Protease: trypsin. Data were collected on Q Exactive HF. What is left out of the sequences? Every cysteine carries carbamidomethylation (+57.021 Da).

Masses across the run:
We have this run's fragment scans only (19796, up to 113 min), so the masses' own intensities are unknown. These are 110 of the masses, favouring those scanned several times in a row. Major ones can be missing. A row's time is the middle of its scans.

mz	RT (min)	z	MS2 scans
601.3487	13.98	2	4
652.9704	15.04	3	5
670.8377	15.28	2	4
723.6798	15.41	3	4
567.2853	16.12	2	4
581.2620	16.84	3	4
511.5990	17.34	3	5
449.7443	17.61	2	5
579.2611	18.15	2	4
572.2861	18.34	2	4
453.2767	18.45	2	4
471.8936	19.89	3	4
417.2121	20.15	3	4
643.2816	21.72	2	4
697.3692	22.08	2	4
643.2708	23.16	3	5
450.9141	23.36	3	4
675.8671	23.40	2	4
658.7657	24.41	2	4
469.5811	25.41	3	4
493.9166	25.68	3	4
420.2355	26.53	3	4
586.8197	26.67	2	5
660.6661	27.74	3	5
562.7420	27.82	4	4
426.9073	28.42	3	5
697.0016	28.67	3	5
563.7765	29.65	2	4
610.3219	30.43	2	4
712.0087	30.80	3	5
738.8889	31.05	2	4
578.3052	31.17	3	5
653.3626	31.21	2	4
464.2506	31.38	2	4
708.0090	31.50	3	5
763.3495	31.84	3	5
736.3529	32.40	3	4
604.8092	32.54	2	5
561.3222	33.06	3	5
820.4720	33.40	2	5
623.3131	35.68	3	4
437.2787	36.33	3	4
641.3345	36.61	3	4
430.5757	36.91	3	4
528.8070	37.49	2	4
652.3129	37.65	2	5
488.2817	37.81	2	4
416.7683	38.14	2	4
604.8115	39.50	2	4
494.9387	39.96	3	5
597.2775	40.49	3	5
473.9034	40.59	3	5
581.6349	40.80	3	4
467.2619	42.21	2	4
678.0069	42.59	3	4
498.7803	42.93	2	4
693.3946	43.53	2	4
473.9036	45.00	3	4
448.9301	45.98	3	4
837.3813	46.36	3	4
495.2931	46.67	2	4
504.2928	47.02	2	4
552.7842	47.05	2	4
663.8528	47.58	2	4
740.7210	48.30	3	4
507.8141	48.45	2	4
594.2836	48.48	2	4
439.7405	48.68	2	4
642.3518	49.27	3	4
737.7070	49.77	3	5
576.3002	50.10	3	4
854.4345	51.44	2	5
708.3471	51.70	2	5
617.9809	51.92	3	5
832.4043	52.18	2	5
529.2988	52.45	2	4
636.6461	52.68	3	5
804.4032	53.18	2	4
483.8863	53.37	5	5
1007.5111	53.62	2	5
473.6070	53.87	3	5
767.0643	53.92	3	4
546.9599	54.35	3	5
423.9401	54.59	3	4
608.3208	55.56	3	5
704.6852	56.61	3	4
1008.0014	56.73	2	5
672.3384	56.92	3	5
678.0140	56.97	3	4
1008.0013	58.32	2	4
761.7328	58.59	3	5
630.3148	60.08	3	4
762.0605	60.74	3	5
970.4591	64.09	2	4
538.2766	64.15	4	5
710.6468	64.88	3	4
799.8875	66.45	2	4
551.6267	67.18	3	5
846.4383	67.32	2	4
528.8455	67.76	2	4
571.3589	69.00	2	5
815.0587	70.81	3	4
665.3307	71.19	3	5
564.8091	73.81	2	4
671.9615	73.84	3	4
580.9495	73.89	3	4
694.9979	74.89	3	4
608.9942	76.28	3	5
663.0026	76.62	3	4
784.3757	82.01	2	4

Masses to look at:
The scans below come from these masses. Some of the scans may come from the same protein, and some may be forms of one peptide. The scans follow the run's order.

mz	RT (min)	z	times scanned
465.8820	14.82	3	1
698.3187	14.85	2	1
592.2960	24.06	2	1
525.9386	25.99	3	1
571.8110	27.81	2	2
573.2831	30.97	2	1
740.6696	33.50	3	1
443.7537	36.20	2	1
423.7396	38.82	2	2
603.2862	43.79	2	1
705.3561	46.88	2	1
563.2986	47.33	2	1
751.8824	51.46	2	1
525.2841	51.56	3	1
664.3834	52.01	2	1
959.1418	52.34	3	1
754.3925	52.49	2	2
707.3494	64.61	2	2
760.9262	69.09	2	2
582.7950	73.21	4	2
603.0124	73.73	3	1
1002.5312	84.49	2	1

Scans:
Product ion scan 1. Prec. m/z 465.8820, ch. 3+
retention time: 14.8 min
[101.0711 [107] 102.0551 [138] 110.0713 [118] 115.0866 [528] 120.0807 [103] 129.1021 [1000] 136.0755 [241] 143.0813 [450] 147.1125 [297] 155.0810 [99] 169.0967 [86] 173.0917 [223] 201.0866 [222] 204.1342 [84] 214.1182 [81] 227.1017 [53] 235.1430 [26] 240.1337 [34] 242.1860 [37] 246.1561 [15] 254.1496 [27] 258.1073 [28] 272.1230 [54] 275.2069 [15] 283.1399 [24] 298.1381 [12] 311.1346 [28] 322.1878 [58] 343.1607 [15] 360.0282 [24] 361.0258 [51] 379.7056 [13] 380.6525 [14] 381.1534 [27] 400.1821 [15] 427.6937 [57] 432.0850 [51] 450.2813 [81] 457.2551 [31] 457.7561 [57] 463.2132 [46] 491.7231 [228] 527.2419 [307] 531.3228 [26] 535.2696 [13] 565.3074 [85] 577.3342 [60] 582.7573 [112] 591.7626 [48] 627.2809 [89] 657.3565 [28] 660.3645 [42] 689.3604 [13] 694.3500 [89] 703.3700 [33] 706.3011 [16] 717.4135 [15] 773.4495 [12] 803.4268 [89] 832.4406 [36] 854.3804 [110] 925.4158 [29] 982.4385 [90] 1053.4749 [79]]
ID: AAAEAGACEDKFR 0.99
Assignments: [(102.0551, "Imm-E"), (115.0866, "a2"), (120.0807, "Imm-F"), (143.0813, "b2"), (173.0917, "internal-AE-28"), (201.0866, "internal-AE"), (214.1182, "b3"), (258.1073, "internal-EAG"), (272.1230, "internal-AAE"), (322.1878, "y2"), (343.1607, "b4"), (427.6937, "y6^2"), (450.2813, "y3"), (463.2132, "y7^2"), (491.7231, "y8^2"), (527.2419, "y9^2"), (565.3074, "y4"), (582.7573, "y10-18^2"), (591.7626, "y10^2"), (627.2809, "y11^2"), (694.3500, "y5"), (854.3804, "y6"), (925.4158, "y7"), (982.4385, "y8"), (1053.4749, "y9")]

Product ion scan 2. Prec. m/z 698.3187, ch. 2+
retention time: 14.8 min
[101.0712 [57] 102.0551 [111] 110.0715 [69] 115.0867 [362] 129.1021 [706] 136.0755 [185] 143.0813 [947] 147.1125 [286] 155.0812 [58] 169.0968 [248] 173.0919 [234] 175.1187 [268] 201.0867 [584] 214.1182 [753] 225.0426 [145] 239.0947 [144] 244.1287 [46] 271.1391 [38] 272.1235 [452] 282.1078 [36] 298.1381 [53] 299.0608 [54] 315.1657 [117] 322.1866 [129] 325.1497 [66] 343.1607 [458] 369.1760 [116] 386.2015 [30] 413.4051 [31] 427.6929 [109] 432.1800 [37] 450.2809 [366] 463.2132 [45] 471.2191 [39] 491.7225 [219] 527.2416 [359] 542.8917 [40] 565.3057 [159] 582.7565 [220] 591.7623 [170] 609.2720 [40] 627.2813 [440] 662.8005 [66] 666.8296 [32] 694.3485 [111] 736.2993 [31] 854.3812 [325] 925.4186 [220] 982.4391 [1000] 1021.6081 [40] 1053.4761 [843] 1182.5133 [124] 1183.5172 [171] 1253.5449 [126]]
Same neutral mass as scan 1, in a different charge state and at about the same time. The peaks in common include scan 1's y7, y7^2, y8, y8^2, y9, y9^2, y10^2 and y11^2.
ID: AAAEAGACEDKFR 0.99
Assignments: [(102.0551, "Imm-E"), (115.0867, "a2"), (143.0813, "b2"), (173.0919, "internal-AE-28"), (175.1187, "y1"), (201.0867, "internal-AE"), (214.1182, "b3"), (244.1287, "internal-DK"), (272.1235, "internal-AAE"), (315.1657, "a4"), (322.1866, "y2"), (325.1497, "b4-18"), (343.1607, "b4"), (427.6929, "y6^2"), (450.2809, "y3"), (463.2132, "y7^2"), (471.2191, "b6"), (491.7225, "y8^2"), (527.2416, "y9^2"), (565.3057, "y4"), (582.7565, "y10-18^2"), (591.7623, "y10^2"), (627.2813, "y11^2"), (662.8005, "y12^2"), (694.3485, "y5"), (854.3812, "y6"), (925.4186, "y7"), (982.4391, "y8"), (1053.4761, "y9"), (1182.5133, "y10"), (1183.5172, "y10 iso1"), (1253.5449, "y11")]

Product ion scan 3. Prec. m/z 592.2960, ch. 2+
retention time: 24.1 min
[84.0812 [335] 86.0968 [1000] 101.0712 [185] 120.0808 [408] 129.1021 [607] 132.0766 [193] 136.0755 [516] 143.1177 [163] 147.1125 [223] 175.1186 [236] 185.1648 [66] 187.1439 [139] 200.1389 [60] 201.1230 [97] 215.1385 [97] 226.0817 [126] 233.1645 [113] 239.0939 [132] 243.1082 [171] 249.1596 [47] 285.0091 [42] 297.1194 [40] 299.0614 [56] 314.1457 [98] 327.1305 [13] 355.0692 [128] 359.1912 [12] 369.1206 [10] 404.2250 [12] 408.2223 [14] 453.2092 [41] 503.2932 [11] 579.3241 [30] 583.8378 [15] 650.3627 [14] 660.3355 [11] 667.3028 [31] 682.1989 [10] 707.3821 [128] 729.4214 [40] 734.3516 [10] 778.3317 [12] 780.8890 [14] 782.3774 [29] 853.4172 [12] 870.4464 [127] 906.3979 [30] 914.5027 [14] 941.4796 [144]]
ID: NQAYGAYQLR 0.99
Assignments: [(86.0968, "Imm-L/I"), (101.0712, "Imm-Q"), (136.0755, "Imm-Y"), (175.1186, "y1"), (226.0817, "b2-17"), (243.1082, "b2"), (297.1194, "b3-17"), (314.1457, "b3"), (579.3241, "y4"), (650.3627, "y5"), (707.3821, "y6"), (853.4172, "y7-17"), (870.4464, "y7"), (941.4796, "y8")]

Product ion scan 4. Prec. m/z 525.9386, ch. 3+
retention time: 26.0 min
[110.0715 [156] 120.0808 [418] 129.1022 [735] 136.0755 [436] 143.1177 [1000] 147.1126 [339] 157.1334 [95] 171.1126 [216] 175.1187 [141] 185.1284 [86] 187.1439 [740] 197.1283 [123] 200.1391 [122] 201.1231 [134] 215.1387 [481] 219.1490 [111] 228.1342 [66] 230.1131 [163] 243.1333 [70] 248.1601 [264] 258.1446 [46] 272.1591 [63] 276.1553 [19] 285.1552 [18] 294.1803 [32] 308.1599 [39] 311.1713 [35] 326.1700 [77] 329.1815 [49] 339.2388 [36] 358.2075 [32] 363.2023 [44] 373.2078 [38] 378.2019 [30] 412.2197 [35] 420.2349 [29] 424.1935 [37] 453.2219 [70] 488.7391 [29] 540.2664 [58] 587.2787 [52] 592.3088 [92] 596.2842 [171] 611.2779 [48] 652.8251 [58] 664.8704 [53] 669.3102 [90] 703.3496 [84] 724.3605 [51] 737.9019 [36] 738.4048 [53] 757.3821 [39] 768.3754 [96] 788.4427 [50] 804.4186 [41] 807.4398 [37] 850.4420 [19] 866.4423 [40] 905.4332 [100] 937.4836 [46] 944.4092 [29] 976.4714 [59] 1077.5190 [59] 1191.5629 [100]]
ID: GITINTAHVEYETK 0.99
Assignments: [(110.0715, "Imm-H"), (129.1022, "y1-18"), (136.0755, "Imm-Y"), (143.1177, "a2"), (147.1126, "y1"), (171.1126, "b2"), (187.1439, "internal-IT-28"), (197.1283, "internal-IT-18"), (200.1391, "internal-IN-28"), (215.1387, "internal-IT"), (228.1342, "internal-IN"), (248.1601, "y2"), (272.1591, "b3"), (311.1713, "internal-TIN-18"), (329.1815, "internal-TIN"), (424.1935, "internal-NTAH"), (453.2219, "y7^2"), (488.7391, "y8^2"), (540.2664, "y4"), (587.2787, "y10-18^2"), (596.2842, "y10^2"), (652.8251, "y11^2"), (669.3102, "y5"), (703.3496, "y12^2"), (768.3754, "y6"), (905.4332, "y7"), (976.4714, "y8"), (1077.5190, "y9"), (1191.5629, "y10")]

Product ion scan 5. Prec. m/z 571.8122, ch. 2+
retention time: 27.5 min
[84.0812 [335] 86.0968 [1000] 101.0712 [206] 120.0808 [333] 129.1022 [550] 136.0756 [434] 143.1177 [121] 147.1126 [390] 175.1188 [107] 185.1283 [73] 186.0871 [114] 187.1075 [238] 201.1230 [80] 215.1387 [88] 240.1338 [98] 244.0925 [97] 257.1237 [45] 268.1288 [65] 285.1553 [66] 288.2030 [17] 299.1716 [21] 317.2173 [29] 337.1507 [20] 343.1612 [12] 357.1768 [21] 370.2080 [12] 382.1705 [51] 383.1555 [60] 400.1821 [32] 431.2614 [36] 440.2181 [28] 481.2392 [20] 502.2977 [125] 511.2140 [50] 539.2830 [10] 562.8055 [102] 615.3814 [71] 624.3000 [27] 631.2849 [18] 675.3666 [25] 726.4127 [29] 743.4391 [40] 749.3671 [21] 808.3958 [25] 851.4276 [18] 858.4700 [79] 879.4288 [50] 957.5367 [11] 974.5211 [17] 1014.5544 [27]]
ID: QGVDQLANAVK 0.99
Assignments: [(84.0812, "Imm-K-17"), (86.0968, "Imm-L/I"), (101.0712, "a1"), (129.1022, "y1-18"), (147.1126, "y1"), (185.1283, "internal-LA"), (186.0871, "b2"), (244.0925, "internal-DQ"), (257.1237, "internal-ANA"), (268.1288, "b3-17"), (285.1553, "b3"), (299.1716, "internal-LAN"), (317.2173, "y3"), (343.1612, "internal-VDQ"), (357.1768, "internal-DQL"), (370.2080, "internal-LANA"), (382.1705, "b4-18"), (383.1555, "b4-17"), (400.1821, "b4"), (431.2614, "y4"), (502.2977, "y5"), (511.2140, "b5-17"), (562.8055, "parent-18^2"), (615.3814, "y6"), (624.3000, "b6-17"), (726.4127, "y7-17"), (743.4391, "y7"), (808.3958, "b8-18"), (858.4700, "y8"), (879.4288, "b9-18"), (957.5367, "y9"), (1014.5544, "y10")]

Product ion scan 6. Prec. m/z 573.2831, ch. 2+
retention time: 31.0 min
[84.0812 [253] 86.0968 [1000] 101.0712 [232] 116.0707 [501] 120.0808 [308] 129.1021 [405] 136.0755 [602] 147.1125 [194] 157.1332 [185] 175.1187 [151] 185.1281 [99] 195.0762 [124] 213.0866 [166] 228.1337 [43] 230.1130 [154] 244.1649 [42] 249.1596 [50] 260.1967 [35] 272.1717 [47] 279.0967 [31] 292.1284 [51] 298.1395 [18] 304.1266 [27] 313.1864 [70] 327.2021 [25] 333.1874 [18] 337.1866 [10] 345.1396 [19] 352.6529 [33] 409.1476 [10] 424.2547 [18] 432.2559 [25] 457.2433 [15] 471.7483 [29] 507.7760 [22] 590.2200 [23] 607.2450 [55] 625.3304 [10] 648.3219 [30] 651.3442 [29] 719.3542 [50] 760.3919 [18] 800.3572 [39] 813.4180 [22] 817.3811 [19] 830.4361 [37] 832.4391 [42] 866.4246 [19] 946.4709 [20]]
ID: YQGNSGPLVNP 0.85
Assignments: [(86.0968, "Imm-L/I"), (101.0712, "Imm-Q"), (116.0707, "y1"), (136.0755, "Imm-Y"), (213.0866, "y2-17"), (230.1130, "y2"), (292.1284, "b2"), (327.2021, "internal-LVN"), (424.2547, "y4-18"), (590.2200, "b6-17"), (607.2450, "b6"), (800.3572, "b8-17"), (817.3811, "b8")]

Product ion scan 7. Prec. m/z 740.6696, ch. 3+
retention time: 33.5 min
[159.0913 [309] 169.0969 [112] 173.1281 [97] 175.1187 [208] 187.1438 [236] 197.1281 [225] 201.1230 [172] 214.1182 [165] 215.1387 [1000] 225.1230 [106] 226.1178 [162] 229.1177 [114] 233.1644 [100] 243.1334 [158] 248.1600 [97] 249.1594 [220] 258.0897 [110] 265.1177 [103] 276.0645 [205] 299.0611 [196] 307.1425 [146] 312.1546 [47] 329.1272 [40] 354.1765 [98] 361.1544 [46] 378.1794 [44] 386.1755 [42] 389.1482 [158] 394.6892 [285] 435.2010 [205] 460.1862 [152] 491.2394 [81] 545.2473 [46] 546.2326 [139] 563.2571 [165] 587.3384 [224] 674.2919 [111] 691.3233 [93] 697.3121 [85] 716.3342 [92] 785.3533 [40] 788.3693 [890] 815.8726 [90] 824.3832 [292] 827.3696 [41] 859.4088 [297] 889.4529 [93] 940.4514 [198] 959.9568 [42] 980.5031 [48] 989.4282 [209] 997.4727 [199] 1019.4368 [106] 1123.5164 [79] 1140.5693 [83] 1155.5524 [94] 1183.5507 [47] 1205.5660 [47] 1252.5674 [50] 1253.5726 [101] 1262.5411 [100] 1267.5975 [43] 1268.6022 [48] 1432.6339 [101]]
ID: EISGYTHGIGWCAPQQGACK 0.99
Assignments: [(159.0913, "Imm-W"), (169.0969, "internal-AP"), (173.1281, "internal-IS-28"), (201.1230, "internal-IS"), (215.1387, "a2"), (225.1230, "b2-18"), (226.1178, "internal-PQ"), (243.1334, "b2"), (265.1177, "internal-YT"), (307.1425, "y2"), (312.1546, "b3-18"), (329.1272, "internal-CAP"), (354.1765, "internal-PQQ"), (361.1544, "y3-17"), (378.1794, "y3"), (386.1755, "y7-17^2"), (435.2010, "y4"), (546.2326, "y5-17"), (563.2571, "y5"), (674.2919, "y6-17"), (691.3233, "y6"), (785.3533, "y14^2"), (827.3696, "b8-18"), (859.4088, "y8"), (940.4514, "b9-18"), (989.4282, "y18^2"), (997.4727, "b10-18"), (1019.4368, "y9"), (1183.5507, "b11-18"), (1262.5411, "y11"), (1432.6339, "b13")]

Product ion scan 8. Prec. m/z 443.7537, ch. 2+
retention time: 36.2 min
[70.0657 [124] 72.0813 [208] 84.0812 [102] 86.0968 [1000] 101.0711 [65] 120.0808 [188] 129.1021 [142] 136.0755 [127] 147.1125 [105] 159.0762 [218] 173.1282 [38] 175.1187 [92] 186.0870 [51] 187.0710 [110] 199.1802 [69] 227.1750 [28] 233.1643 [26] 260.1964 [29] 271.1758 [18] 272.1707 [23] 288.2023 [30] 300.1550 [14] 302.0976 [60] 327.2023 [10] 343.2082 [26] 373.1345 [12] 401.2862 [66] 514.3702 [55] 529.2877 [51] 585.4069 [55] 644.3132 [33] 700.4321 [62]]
ID: DADALIIR 0.99
Assignments: [(86.0968, "Imm-L/I"), (159.0762, "a2"), (175.1187, "y1"), (187.0710, "b2"), (199.1802, "internal-LI-28"), (227.1750, "internal-LI"), (271.1758, "y2-17"), (288.2023, "y2"), (300.1550, "internal-DAL"), (302.0976, "b3"), (373.1345, "b4"), (401.2862, "y3"), (514.3702, "y4"), (585.4069, "y5"), (700.4321, "y6")]

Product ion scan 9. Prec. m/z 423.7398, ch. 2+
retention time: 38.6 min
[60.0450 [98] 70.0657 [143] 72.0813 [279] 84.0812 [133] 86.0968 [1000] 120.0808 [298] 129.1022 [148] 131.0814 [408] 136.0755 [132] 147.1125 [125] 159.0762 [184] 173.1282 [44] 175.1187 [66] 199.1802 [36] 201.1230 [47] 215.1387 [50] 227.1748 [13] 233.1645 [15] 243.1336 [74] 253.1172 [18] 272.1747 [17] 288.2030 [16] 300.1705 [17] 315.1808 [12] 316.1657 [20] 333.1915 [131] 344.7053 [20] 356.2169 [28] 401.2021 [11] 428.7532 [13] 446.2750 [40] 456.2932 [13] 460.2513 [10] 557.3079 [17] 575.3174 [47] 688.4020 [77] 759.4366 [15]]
ID: SALEIWK 0.95
Assignments: [(60.0450, "a1"), (84.0812, "Imm-K-17"), (86.0968, "Imm-L/I"), (129.1022, "y1-18"), (131.0814, "a2"), (147.1125, "y1"), (159.0762, "b2"), (215.1387, "internal-LE-28"), (243.1336, "internal-LE"), (272.1747, "internal-IW-28"), (300.1705, "internal-IW"), (315.1808, "y2-18"), (316.1657, "y2-17"), (333.1915, "y2"), (344.7053, "y5^2"), (356.2169, "internal-LEI"), (401.2021, "b4"), (446.2750, "y3"), (557.3079, "y4-18"), (575.3174, "y4"), (688.4020, "y5"), (759.4366, "y6")]

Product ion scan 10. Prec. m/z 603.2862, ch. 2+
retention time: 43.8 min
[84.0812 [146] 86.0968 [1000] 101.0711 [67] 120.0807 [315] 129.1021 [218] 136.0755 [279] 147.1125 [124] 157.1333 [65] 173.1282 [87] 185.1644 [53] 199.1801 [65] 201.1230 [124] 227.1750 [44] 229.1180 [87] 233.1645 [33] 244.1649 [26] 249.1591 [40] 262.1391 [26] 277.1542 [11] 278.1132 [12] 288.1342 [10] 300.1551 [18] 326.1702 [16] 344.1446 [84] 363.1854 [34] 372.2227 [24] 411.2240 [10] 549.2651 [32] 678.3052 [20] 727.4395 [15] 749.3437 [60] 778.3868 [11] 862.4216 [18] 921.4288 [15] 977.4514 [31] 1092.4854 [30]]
ID: LDDLAEWTDK 0.99
Assignments: [(84.0812, "Imm-K-17"), (86.0968, "Imm-L/I"), (129.1021, "y1-18"), (147.1125, "y1"), (201.1230, "a2"), (229.1180, "b2"), (262.1391, "y2"), (288.1342, "internal-WT"), (300.1551, "internal-DLA"), (344.1446, "b3"), (363.1854, "y3"), (549.2651, "y4"), (678.3052, "y5"), (749.3437, "y6"), (862.4216, "y7"), (977.4514, "y8"), (1092.4854, "y9")]

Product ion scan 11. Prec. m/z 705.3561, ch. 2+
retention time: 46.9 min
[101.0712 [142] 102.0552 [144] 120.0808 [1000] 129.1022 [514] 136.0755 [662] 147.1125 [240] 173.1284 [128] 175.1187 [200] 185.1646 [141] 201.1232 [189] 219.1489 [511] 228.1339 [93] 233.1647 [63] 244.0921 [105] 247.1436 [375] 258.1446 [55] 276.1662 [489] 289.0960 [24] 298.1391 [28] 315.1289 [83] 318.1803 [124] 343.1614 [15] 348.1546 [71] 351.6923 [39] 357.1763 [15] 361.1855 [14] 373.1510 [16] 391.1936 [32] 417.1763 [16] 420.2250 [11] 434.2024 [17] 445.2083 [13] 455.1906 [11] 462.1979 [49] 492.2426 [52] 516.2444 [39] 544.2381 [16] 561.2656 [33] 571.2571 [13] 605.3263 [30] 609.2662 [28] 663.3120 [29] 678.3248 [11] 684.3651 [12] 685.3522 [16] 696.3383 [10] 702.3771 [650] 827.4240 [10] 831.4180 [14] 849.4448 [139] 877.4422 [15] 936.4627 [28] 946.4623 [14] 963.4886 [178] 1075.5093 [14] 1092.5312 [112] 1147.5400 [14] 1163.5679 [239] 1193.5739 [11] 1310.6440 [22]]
ID: VFAENFPITDTR 0.99
Assignments: [(102.0552, "Imm-E"), (120.0808, "Imm-F"), (175.1187, "y1"), (219.1489, "a2"), (244.0921, "internal-EN"), (247.1436, "b2"), (276.1662, "y2"), (315.1289, "internal-AEN"), (318.1803, "b3"), (348.1546, "internal-FAE"), (351.6923, "y6^2"), (391.1936, "y3"), (462.1979, "internal-FAEN"), (492.2426, "y4"), (544.2381, "b5-17"), (561.2656, "b5"), (605.3263, "y5"), (684.3651, "y6-18"), (685.3522, "y6-17"), (702.3771, "y6"), (849.4448, "y7"), (946.4623, "y8-17"), (963.4886, "y8"), (1075.5093, "y9-17"), (1092.5312, "y9"), (1163.5679, "y10"), (1310.6440, "y11")]

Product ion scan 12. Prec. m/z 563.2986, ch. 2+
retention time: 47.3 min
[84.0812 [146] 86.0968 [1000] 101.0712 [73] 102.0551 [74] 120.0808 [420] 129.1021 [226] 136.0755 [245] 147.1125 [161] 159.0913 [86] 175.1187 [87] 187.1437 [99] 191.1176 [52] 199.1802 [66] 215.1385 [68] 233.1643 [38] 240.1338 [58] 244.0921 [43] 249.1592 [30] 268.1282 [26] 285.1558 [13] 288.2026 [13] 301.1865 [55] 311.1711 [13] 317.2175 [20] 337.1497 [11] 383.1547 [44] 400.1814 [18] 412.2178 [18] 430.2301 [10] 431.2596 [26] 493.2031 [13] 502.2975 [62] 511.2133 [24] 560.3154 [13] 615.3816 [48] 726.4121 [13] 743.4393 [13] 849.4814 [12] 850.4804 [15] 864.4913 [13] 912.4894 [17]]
Compared with scan 5, the neutral mass is about 17.03 Da lighter. Recurring here: scan 5's y1, y3, y4, y5, y6 and y7. Moved by the same mass: that scan's b3 to 268.1282, b4 to 383.1547.
ID: [-17.0265]-QGVDQLANAVK 0.99
Assignments: [(84.0812, "Imm-K-17"), (86.0968, "Imm-L/I"), (101.0712, "Imm-Q"), (129.1021, "y1-18"), (147.1125, "y1"), (240.1338, "a3"), (244.0921, "internal-DQ"), (268.1282, "b3"), (285.1558, "internal-NAV"), (317.2175, "y3"), (383.1547, "b4"), (400.1814, "internal-GVDQ"), (431.2596, "y4"), (493.2031, "b5-18"), (502.2975, "y5"), (511.2133, "b5"), (615.3816, "y6"), (726.4121, "y7-17"), (743.4393, "y7")]

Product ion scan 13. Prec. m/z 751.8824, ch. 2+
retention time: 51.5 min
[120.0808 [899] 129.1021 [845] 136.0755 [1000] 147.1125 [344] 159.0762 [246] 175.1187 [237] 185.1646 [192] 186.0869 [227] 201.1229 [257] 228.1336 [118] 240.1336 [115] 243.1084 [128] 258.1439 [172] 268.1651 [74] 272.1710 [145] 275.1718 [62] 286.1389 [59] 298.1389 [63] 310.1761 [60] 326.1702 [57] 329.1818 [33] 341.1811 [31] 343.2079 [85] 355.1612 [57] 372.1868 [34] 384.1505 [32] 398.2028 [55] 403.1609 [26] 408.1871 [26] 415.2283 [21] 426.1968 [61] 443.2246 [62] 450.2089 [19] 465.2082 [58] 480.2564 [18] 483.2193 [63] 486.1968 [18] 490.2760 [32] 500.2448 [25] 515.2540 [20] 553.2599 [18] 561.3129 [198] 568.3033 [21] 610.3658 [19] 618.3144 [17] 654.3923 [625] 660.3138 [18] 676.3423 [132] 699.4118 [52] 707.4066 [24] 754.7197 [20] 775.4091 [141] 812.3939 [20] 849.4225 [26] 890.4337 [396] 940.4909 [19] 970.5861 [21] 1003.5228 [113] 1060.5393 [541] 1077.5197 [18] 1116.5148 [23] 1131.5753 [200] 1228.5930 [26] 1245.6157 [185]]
ID: TGVNAGIDVDAFAPR 0.99
Assignments: [(120.0808, "Imm-F"), (159.0762, "b2"), (175.1187, "y1"), (186.0869, "internal-NA"), (240.1336, "b3-18"), (243.1084, "internal-NAG"), (258.1439, "b3"), (272.1710, "y2"), (286.1389, "internal-GID"), (343.2079, "y3"), (355.1612, "b4-17"), (372.1868, "b4"), (415.2283, "a5"), (426.1968, "b5-17"), (443.2246, "b5"), (483.2193, "b6-17"), (490.2760, "y4"), (500.2448, "b6"), (561.3129, "y5"), (676.3423, "y6"), (775.4091, "y7"), (890.4337, "y8"), (1003.5228, "y9"), (1060.5393, "y10"), (1131.5753, "y11"), (1228.5930, "y12-17"), (1245.6157, "y12")]

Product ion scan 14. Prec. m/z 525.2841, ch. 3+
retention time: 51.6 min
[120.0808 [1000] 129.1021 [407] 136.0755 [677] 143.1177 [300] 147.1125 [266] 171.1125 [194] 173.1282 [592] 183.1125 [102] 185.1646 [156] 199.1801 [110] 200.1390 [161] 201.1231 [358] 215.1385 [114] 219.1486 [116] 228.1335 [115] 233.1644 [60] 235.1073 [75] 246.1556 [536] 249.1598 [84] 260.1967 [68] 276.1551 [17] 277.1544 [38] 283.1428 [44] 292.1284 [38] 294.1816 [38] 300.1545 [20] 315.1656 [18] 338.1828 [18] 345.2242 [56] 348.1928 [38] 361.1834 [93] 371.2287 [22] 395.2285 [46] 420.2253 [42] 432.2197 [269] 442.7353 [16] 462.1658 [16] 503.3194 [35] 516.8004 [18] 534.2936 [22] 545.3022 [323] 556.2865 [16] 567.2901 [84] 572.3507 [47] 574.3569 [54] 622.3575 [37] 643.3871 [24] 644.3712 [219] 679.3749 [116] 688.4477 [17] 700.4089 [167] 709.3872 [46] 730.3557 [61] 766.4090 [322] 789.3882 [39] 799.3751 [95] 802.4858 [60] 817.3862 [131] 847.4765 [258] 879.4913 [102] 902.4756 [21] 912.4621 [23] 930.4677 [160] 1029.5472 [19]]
ID: KGYAFYSIVIADAR 0.99
Assignments: [(120.0808, "Imm-F"), (136.0755, "Imm-Y"), (173.1282, "internal-SI-28"), (183.1125, "internal-SI-18"), (201.1231, "internal-SI"), (235.1073, "internal-YA"), (246.1556, "y2"), (292.1284, "internal-GYA"), (300.1545, "internal-IAD"), (361.1834, "y3"), (420.2253, "b4"), (432.2197, "y4"), (545.3022, "y5"), (567.2901, "b5"), (644.3712, "y6"), (730.3557, "b6"), (789.3882, "a7"), (799.3751, "b7-18"), (817.3862, "b7"), (902.4756, "a8"), (912.4621, "b8-18"), (930.4677, "b8"), (1029.5472, "b9")]

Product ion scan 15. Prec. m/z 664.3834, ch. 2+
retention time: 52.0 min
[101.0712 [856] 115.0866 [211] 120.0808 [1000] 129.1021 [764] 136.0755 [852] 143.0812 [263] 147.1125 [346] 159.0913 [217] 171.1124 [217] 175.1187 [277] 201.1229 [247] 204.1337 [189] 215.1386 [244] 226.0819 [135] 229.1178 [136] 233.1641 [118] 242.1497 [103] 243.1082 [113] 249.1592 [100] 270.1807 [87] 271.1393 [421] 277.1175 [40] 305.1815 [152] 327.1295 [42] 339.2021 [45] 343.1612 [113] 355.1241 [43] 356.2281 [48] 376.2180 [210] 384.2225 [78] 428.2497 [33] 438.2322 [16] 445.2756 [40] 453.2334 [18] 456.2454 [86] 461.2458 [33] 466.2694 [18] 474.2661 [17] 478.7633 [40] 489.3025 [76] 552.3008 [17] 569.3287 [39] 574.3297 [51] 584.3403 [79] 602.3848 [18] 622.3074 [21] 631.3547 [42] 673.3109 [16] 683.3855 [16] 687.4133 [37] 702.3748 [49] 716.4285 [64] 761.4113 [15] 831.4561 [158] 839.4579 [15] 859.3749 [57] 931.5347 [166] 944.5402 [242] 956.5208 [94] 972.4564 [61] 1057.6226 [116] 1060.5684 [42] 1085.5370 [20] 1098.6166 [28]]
ID: AAQILDNLIATGK 0.99
Assignments: [(101.0712, "Imm-Q"), (115.0866, "a2"), (129.1021, "y1-18"), (143.0812, "b2"), (147.1125, "y1"), (204.1337, "y2"), (271.1393, "b3"), (305.1815, "y3"), (343.1612, "internal-LDN"), (356.2281, "a4"), (376.2180, "y4"), (384.2225, "b4"), (456.2454, "internal-ILDN"), (489.3025, "y5"), (584.3403, "y11-18^2"), (602.3848, "y6"), (716.4285, "y7"), (831.4561, "y8"), (839.4579, "b8"), (944.5402, "y9"), (1057.6226, "y10")]

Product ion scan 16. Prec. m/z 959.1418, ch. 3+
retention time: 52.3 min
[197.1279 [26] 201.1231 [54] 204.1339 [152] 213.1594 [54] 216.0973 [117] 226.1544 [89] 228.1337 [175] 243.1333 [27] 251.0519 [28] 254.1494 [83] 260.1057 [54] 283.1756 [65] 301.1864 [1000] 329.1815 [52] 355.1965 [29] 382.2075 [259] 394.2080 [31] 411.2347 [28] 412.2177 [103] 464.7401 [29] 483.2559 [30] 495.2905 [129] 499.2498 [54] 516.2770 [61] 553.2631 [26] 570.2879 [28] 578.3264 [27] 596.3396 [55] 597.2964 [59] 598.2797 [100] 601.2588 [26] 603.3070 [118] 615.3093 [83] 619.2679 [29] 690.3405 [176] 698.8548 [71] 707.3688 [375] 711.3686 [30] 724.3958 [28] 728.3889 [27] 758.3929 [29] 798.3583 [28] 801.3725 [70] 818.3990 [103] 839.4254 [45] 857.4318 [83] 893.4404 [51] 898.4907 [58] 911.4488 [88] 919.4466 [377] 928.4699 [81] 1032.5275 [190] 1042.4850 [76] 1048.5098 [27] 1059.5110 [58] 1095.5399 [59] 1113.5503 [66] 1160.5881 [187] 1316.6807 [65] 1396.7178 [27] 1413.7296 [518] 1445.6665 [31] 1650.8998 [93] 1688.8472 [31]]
ID: LNTTNALEAMQSSTPGVQITQSSSQPGK 0.99
Assignments: [(204.1339, "y2"), (216.0973, "internal-NT"), (228.1337, "b2"), (243.1333, "internal-LE"), (254.1494, "internal-PGV"), (260.1057, "internal-MQ"), (283.1756, "y3-18"), (301.1864, "y3"), (329.1815, "b3"), (355.1965, "internal-TPGV"), (382.2075, "internal-PGVQ"), (411.2347, "y4-18"), (412.2177, "b4-18"), (495.2905, "internal-PGVQI"), (499.2498, "y5-17"), (516.2770, "y5"), (596.3396, "internal-PGVQIT"), (597.2964, "b6-18"), (598.2797, "b6-17"), (603.3070, "y6"), (615.3093, "b6"), (690.3405, "y7"), (698.8548, "y14-17^2"), (707.3688, "y14^2"), (711.3686, "b7-17"), (728.3889, "b7"), (801.3725, "y8-17"), (818.3990, "y8"), (839.4254, "b8-18"), (857.4318, "b8"), (911.4488, "b9-17"), (919.4466, "y9"), (928.4699, "b9"), (1032.5275, "y10"), (1042.4850, "b10-17"), (1059.5110, "b10"), (1160.5881, "y11"), (1316.6807, "y13"), (1413.7296, "y14"), (1445.6665, "b14-17"), (1688.8472, "y17")]

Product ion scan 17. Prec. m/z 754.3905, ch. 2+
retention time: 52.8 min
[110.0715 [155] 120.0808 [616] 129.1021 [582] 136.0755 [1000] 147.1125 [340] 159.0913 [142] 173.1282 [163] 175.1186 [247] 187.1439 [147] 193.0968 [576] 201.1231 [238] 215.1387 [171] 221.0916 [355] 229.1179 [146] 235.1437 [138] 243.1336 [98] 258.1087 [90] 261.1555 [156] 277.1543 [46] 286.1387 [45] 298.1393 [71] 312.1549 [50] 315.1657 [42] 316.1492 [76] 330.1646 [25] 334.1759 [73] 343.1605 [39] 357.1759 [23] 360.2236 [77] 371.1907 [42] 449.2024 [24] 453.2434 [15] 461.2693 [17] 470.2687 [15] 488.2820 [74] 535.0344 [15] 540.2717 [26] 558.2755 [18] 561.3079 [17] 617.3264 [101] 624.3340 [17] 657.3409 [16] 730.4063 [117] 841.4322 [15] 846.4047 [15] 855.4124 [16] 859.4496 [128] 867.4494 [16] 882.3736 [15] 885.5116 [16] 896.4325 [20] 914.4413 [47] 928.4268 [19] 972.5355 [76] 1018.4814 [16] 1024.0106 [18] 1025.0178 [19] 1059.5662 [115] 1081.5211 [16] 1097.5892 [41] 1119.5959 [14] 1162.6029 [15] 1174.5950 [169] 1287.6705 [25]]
ID: GYLDSLEIEQVNK 0.90
Assignments: [(129.1021, "y1-18"), (136.0755, "Imm-Y"), (147.1125, "y1"), (173.1282, "internal-SL-28"), (193.0968, "a2"), (201.1231, "internal-SL"), (215.1387, "internal-LE-28"), (221.0916, "b2"), (229.1179, "internal-LD"), (243.1336, "internal-LE"), (258.1087, "internal-EQ"), (261.1555, "y2"), (277.1543, "internal-YL"), (298.1393, "internal-LDS-18"), (312.1549, "internal-SLE-18"), (316.1492, "internal-LDS"), (330.1646, "internal-SLE"), (334.1759, "b3"), (357.1759, "internal-EQV"), (360.2236, "y3"), (371.1907, "internal-IEQ"), (449.2024, "b4"), (470.2687, "y4-18"), (488.2820, "y4"), (617.3264, "y5"), (730.4063, "y6"), (841.4322, "y7-18"), (859.4496, "y7"), (972.5355, "y8"), (1059.5662, "y9"), (1174.5950, "y10"), (1287.6705, "y11")]

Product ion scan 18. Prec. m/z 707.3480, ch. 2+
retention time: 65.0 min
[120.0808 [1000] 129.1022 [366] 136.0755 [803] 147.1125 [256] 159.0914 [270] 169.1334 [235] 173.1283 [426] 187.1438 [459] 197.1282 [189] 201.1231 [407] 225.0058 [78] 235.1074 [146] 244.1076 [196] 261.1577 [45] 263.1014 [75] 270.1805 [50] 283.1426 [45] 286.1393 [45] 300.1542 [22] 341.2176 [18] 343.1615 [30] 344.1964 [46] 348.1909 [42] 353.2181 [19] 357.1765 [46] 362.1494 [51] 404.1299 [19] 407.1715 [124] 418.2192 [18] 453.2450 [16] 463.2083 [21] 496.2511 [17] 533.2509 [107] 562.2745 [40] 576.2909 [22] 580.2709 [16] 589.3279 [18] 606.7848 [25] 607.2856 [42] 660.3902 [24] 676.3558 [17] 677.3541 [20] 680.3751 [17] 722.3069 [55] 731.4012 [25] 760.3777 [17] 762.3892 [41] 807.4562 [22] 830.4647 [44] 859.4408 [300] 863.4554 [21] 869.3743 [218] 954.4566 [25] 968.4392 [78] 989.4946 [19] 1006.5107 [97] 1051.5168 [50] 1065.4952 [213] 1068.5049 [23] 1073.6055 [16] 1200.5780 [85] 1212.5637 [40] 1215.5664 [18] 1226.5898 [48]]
ID: SIFPVFCVCAGR picked at isotope +1 0.99
Assignments: [(120.0808, "Imm-F"), (173.1283, "a2"), (201.1231, "b2"), (344.1964, "internal-FPV"), (348.1909, "b3"), (407.1715, "internal-VFC"), (463.2083, "y4"), (533.2509, "y9^2"), (562.2745, "y5"), (606.7848, "y10^2"), (607.2856, "y10^2 iso1"), (722.3069, "y6"), (869.3743, "y7"), (968.4392, "y8"), (1065.4952, "y9"), (1212.5637, "y10")]

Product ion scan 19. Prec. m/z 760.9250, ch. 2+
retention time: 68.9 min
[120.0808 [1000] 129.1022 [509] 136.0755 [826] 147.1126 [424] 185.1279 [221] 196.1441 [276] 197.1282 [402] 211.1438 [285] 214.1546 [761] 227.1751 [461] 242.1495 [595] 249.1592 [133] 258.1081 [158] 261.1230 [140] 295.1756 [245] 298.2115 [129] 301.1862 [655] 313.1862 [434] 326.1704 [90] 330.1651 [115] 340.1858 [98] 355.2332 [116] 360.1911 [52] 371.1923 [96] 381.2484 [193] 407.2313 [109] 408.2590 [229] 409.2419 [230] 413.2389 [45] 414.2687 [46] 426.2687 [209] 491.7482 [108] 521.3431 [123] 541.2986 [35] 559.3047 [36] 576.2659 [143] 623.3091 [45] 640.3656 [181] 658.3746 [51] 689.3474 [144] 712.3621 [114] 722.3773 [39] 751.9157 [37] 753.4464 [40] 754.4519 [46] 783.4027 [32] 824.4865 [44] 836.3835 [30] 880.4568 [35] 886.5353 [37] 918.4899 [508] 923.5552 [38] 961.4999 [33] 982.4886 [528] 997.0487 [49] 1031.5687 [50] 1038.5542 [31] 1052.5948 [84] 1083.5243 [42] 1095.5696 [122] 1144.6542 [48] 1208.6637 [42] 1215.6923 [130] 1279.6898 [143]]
ID: QIALLPYVTDLM[+15.9949]K 0.99
Assignments: [(129.1022, "y1-18"), (136.0755, "Imm-Y"), (147.1126, "y1"), (185.1279, "internal-IA"), (211.1438, "internal-LP"), (214.1546, "a2"), (227.1751, "internal-LL"), (242.1495, "b2"), (261.1230, "internal-PY"), (295.1756, "b3-18"), (298.2115, "internal-IAL"), (313.1862, "b3"), (330.1651, "internal-TDL"), (360.1911, "internal-PYV"), (407.2313, "y3"), (408.2590, "b4-18"), (409.2419, "b4-17"), (426.2687, "b4"), (491.7482, "y8^2"), (521.3431, "b5-18"), (559.3047, "y5-64"), (576.2659, "internal-PYVTD"), (623.3091, "y5"), (658.3746, "y6-64"), (689.3474, "internal-PYVTDL"), (722.3773, "y6"), (751.9157, "parent-18^2"), (918.4899, "y8-64"), (982.4886, "y8"), (1031.5687, "y9-64"), (1095.5696, "y9"), (1144.6542, "y10-64"), (1208.6637, "y10"), (1215.6923, "y11-64"), (1279.6898, "y11")]

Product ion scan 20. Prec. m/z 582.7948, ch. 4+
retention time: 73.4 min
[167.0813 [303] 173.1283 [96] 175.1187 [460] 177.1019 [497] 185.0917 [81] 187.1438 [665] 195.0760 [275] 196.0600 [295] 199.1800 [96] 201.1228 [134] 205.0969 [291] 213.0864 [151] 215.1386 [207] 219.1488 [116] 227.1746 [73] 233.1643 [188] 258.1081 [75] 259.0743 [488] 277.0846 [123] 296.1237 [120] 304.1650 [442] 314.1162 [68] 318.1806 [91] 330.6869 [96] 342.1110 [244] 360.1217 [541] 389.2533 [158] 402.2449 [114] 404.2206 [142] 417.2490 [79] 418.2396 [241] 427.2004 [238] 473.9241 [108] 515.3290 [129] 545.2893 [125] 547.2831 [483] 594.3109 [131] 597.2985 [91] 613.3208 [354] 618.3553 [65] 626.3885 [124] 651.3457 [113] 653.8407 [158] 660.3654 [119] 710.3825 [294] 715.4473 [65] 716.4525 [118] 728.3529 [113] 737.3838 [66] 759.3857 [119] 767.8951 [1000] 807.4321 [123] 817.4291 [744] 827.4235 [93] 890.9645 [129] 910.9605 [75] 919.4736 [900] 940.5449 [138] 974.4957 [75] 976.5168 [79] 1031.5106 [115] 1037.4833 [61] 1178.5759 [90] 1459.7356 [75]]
ID: EM[+15.9949]TLGFVDLLRDDFIEKDR 0.99
Assignments: [(175.1187, "y1"), (177.1019, "internal-GF-28"), (187.1438, "internal-TL-28"), (199.1800, "internal-LL-28"), (205.0969, "internal-GF"), (213.0864, "b2-64"), (215.1386, "internal-TL"), (227.1746, "internal-LL"), (259.0743, "b2-18"), (277.0846, "b2"), (304.1650, "internal-GFV"), (318.1806, "internal-LGF"), (330.6869, "y5^2"), (360.1217, "b3-18"), (404.2206, "y6^2"), (417.2490, "internal-LGFV"), (418.2396, "y3"), (473.9241, "y11^3"), (545.2893, "y13^3"), (547.2831, "y4"), (594.3109, "y14^3"), (597.2985, "y9^2"), (613.3208, "y15^3"), (653.8407, "y10^2"), (660.3654, "y5"), (710.3825, "y11^2"), (759.3857, "y12-17^2"), (767.8951, "y12^2"), (807.4321, "y6"), (817.4291, "y13^2"), (890.9645, "y14^2"), (910.9605, "y15-17^2"), (919.4736, "y15^2"), (1037.4833, "y8")]

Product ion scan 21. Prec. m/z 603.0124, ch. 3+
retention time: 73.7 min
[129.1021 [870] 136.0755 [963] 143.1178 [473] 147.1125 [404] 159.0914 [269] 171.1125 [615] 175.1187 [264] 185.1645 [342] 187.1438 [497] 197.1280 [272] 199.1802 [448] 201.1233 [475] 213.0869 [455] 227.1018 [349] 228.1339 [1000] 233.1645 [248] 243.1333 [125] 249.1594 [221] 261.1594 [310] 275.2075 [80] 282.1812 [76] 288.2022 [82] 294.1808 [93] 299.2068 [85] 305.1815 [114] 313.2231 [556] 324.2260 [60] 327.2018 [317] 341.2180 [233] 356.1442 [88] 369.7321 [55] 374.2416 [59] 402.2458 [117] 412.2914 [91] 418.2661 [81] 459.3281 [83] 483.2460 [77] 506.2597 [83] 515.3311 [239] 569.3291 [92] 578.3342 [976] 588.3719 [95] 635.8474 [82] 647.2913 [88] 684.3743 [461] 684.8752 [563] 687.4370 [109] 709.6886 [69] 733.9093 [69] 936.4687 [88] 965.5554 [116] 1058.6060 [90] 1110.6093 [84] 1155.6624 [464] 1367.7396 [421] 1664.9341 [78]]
ID: LGGIVPDPEEIVEALKK 0.99
Assignments: [(129.1021, "y1-18"), (143.1178, "a2"), (147.1125, "y1"), (171.1125, "b2"), (228.1339, "b3"), (275.2075, "y2"), (313.2231, "a4"), (327.2018, "internal-GGIV"), (341.2180, "b4"), (356.1442, "internal-PEE"), (459.3281, "y4"), (569.3291, "y10-18^2"), (578.3342, "y10^2"), (588.3719, "y5"), (635.8474, "y11^2"), (684.3743, "y12^2"), (684.8752, "y12^2 iso1"), (687.4370, "y6"), (733.9093, "y13^2"), (1058.6060, "y9"), (1155.6624, "y10"), (1367.7396, "y12")]

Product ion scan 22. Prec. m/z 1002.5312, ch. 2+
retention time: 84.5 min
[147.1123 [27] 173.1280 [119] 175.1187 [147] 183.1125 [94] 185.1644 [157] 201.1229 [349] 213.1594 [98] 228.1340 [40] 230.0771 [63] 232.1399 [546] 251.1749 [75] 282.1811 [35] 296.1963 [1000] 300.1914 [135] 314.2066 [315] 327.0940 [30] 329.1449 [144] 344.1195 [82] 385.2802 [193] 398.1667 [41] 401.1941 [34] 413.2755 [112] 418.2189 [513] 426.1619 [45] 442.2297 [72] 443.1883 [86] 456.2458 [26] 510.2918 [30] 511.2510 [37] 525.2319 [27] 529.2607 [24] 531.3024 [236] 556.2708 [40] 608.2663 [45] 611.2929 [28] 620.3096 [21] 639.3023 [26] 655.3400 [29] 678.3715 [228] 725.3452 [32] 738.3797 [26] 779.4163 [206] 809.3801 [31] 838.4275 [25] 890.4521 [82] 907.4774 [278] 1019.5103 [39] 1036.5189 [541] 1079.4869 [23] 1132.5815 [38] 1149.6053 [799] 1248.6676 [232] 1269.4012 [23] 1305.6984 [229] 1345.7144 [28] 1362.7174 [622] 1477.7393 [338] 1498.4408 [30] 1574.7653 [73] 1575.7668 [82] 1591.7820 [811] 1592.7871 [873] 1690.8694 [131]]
ID: LSLVNDGGVIEQTFLWGR 0.99
Assignments: [(173.1280, "a2"), (175.1187, "y1"), (183.1125, "b2-18"), (185.1644, "internal-LV-28"), (201.1229, "b2"), (213.1594, "internal-LV"), (230.0771, "internal-ND"), (232.1399, "y2"), (282.1811, "internal-SLV-18"), (296.1963, "b3-18"), (300.1914, "internal-SLV"), (314.2066, "b3"), (329.1449, "internal-VND"), (344.1195, "internal-NDGG"), (385.2802, "a4"), (401.1941, "y3-17"), (413.2755, "b4"), (418.2189, "y3"), (442.2297, "internal-LVND"), (510.2918, "b5-17"), (531.3024, "y4"), (678.3715, "y5"), (738.3797, "b8-18"), (779.4163, "y6"), (838.4275, "b9-17"), (890.4521, "y7-17"), (907.4774, "y7"), (1036.5189, "y8"), (1132.5815, "y9-17"), (1149.6053, "y9"), (1248.6676, "y10"), (1305.6984, "y11"), (1362.7174, "y12"), (1477.7393, "y13"), (1574.7653, "y14-17"), (1575.7668, "y14-17 iso1"), (1591.7820, "y14"), (1592.7871, "y14 iso1")]

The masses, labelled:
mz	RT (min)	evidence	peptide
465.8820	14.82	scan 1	AAAEAGACEDKFR
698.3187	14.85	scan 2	AAAEAGACEDKFR
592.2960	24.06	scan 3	NQAYGAYQLR
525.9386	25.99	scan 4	GITINTAHVEYETK
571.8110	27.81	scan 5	QGVDQLANAVK
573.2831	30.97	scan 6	YQGNSGPLVNP
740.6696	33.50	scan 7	EISGYTHGIGWCAPQQGACK
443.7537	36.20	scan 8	DADALIIR
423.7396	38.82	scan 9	SALEIWK
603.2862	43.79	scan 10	LDDLAEWTDK
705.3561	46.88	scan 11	VFAENFPITDTR
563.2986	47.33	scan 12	[-17.0265]-QGVDQLANAVK
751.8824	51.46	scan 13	TGVNAGIDVDAFAPR
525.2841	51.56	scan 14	KGYAFYSIVIADAR
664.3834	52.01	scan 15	AAQILDNLIATGK
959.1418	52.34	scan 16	LNTTNALEAMQSSTPGVQITQSSSQPGK
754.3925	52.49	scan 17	GYLDSLEIEQVNK
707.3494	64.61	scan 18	SIFPVFCVCAGR picked at isotope +1
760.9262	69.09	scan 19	QIALLPYVTDLM[+15.9949]K
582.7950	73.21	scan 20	EM[+15.9949]TLGFVDLLRDDFIEKDR
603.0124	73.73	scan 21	LGGIVPDPEEIVEALKK
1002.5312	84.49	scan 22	LSLVNDGGVIEQTFLWGR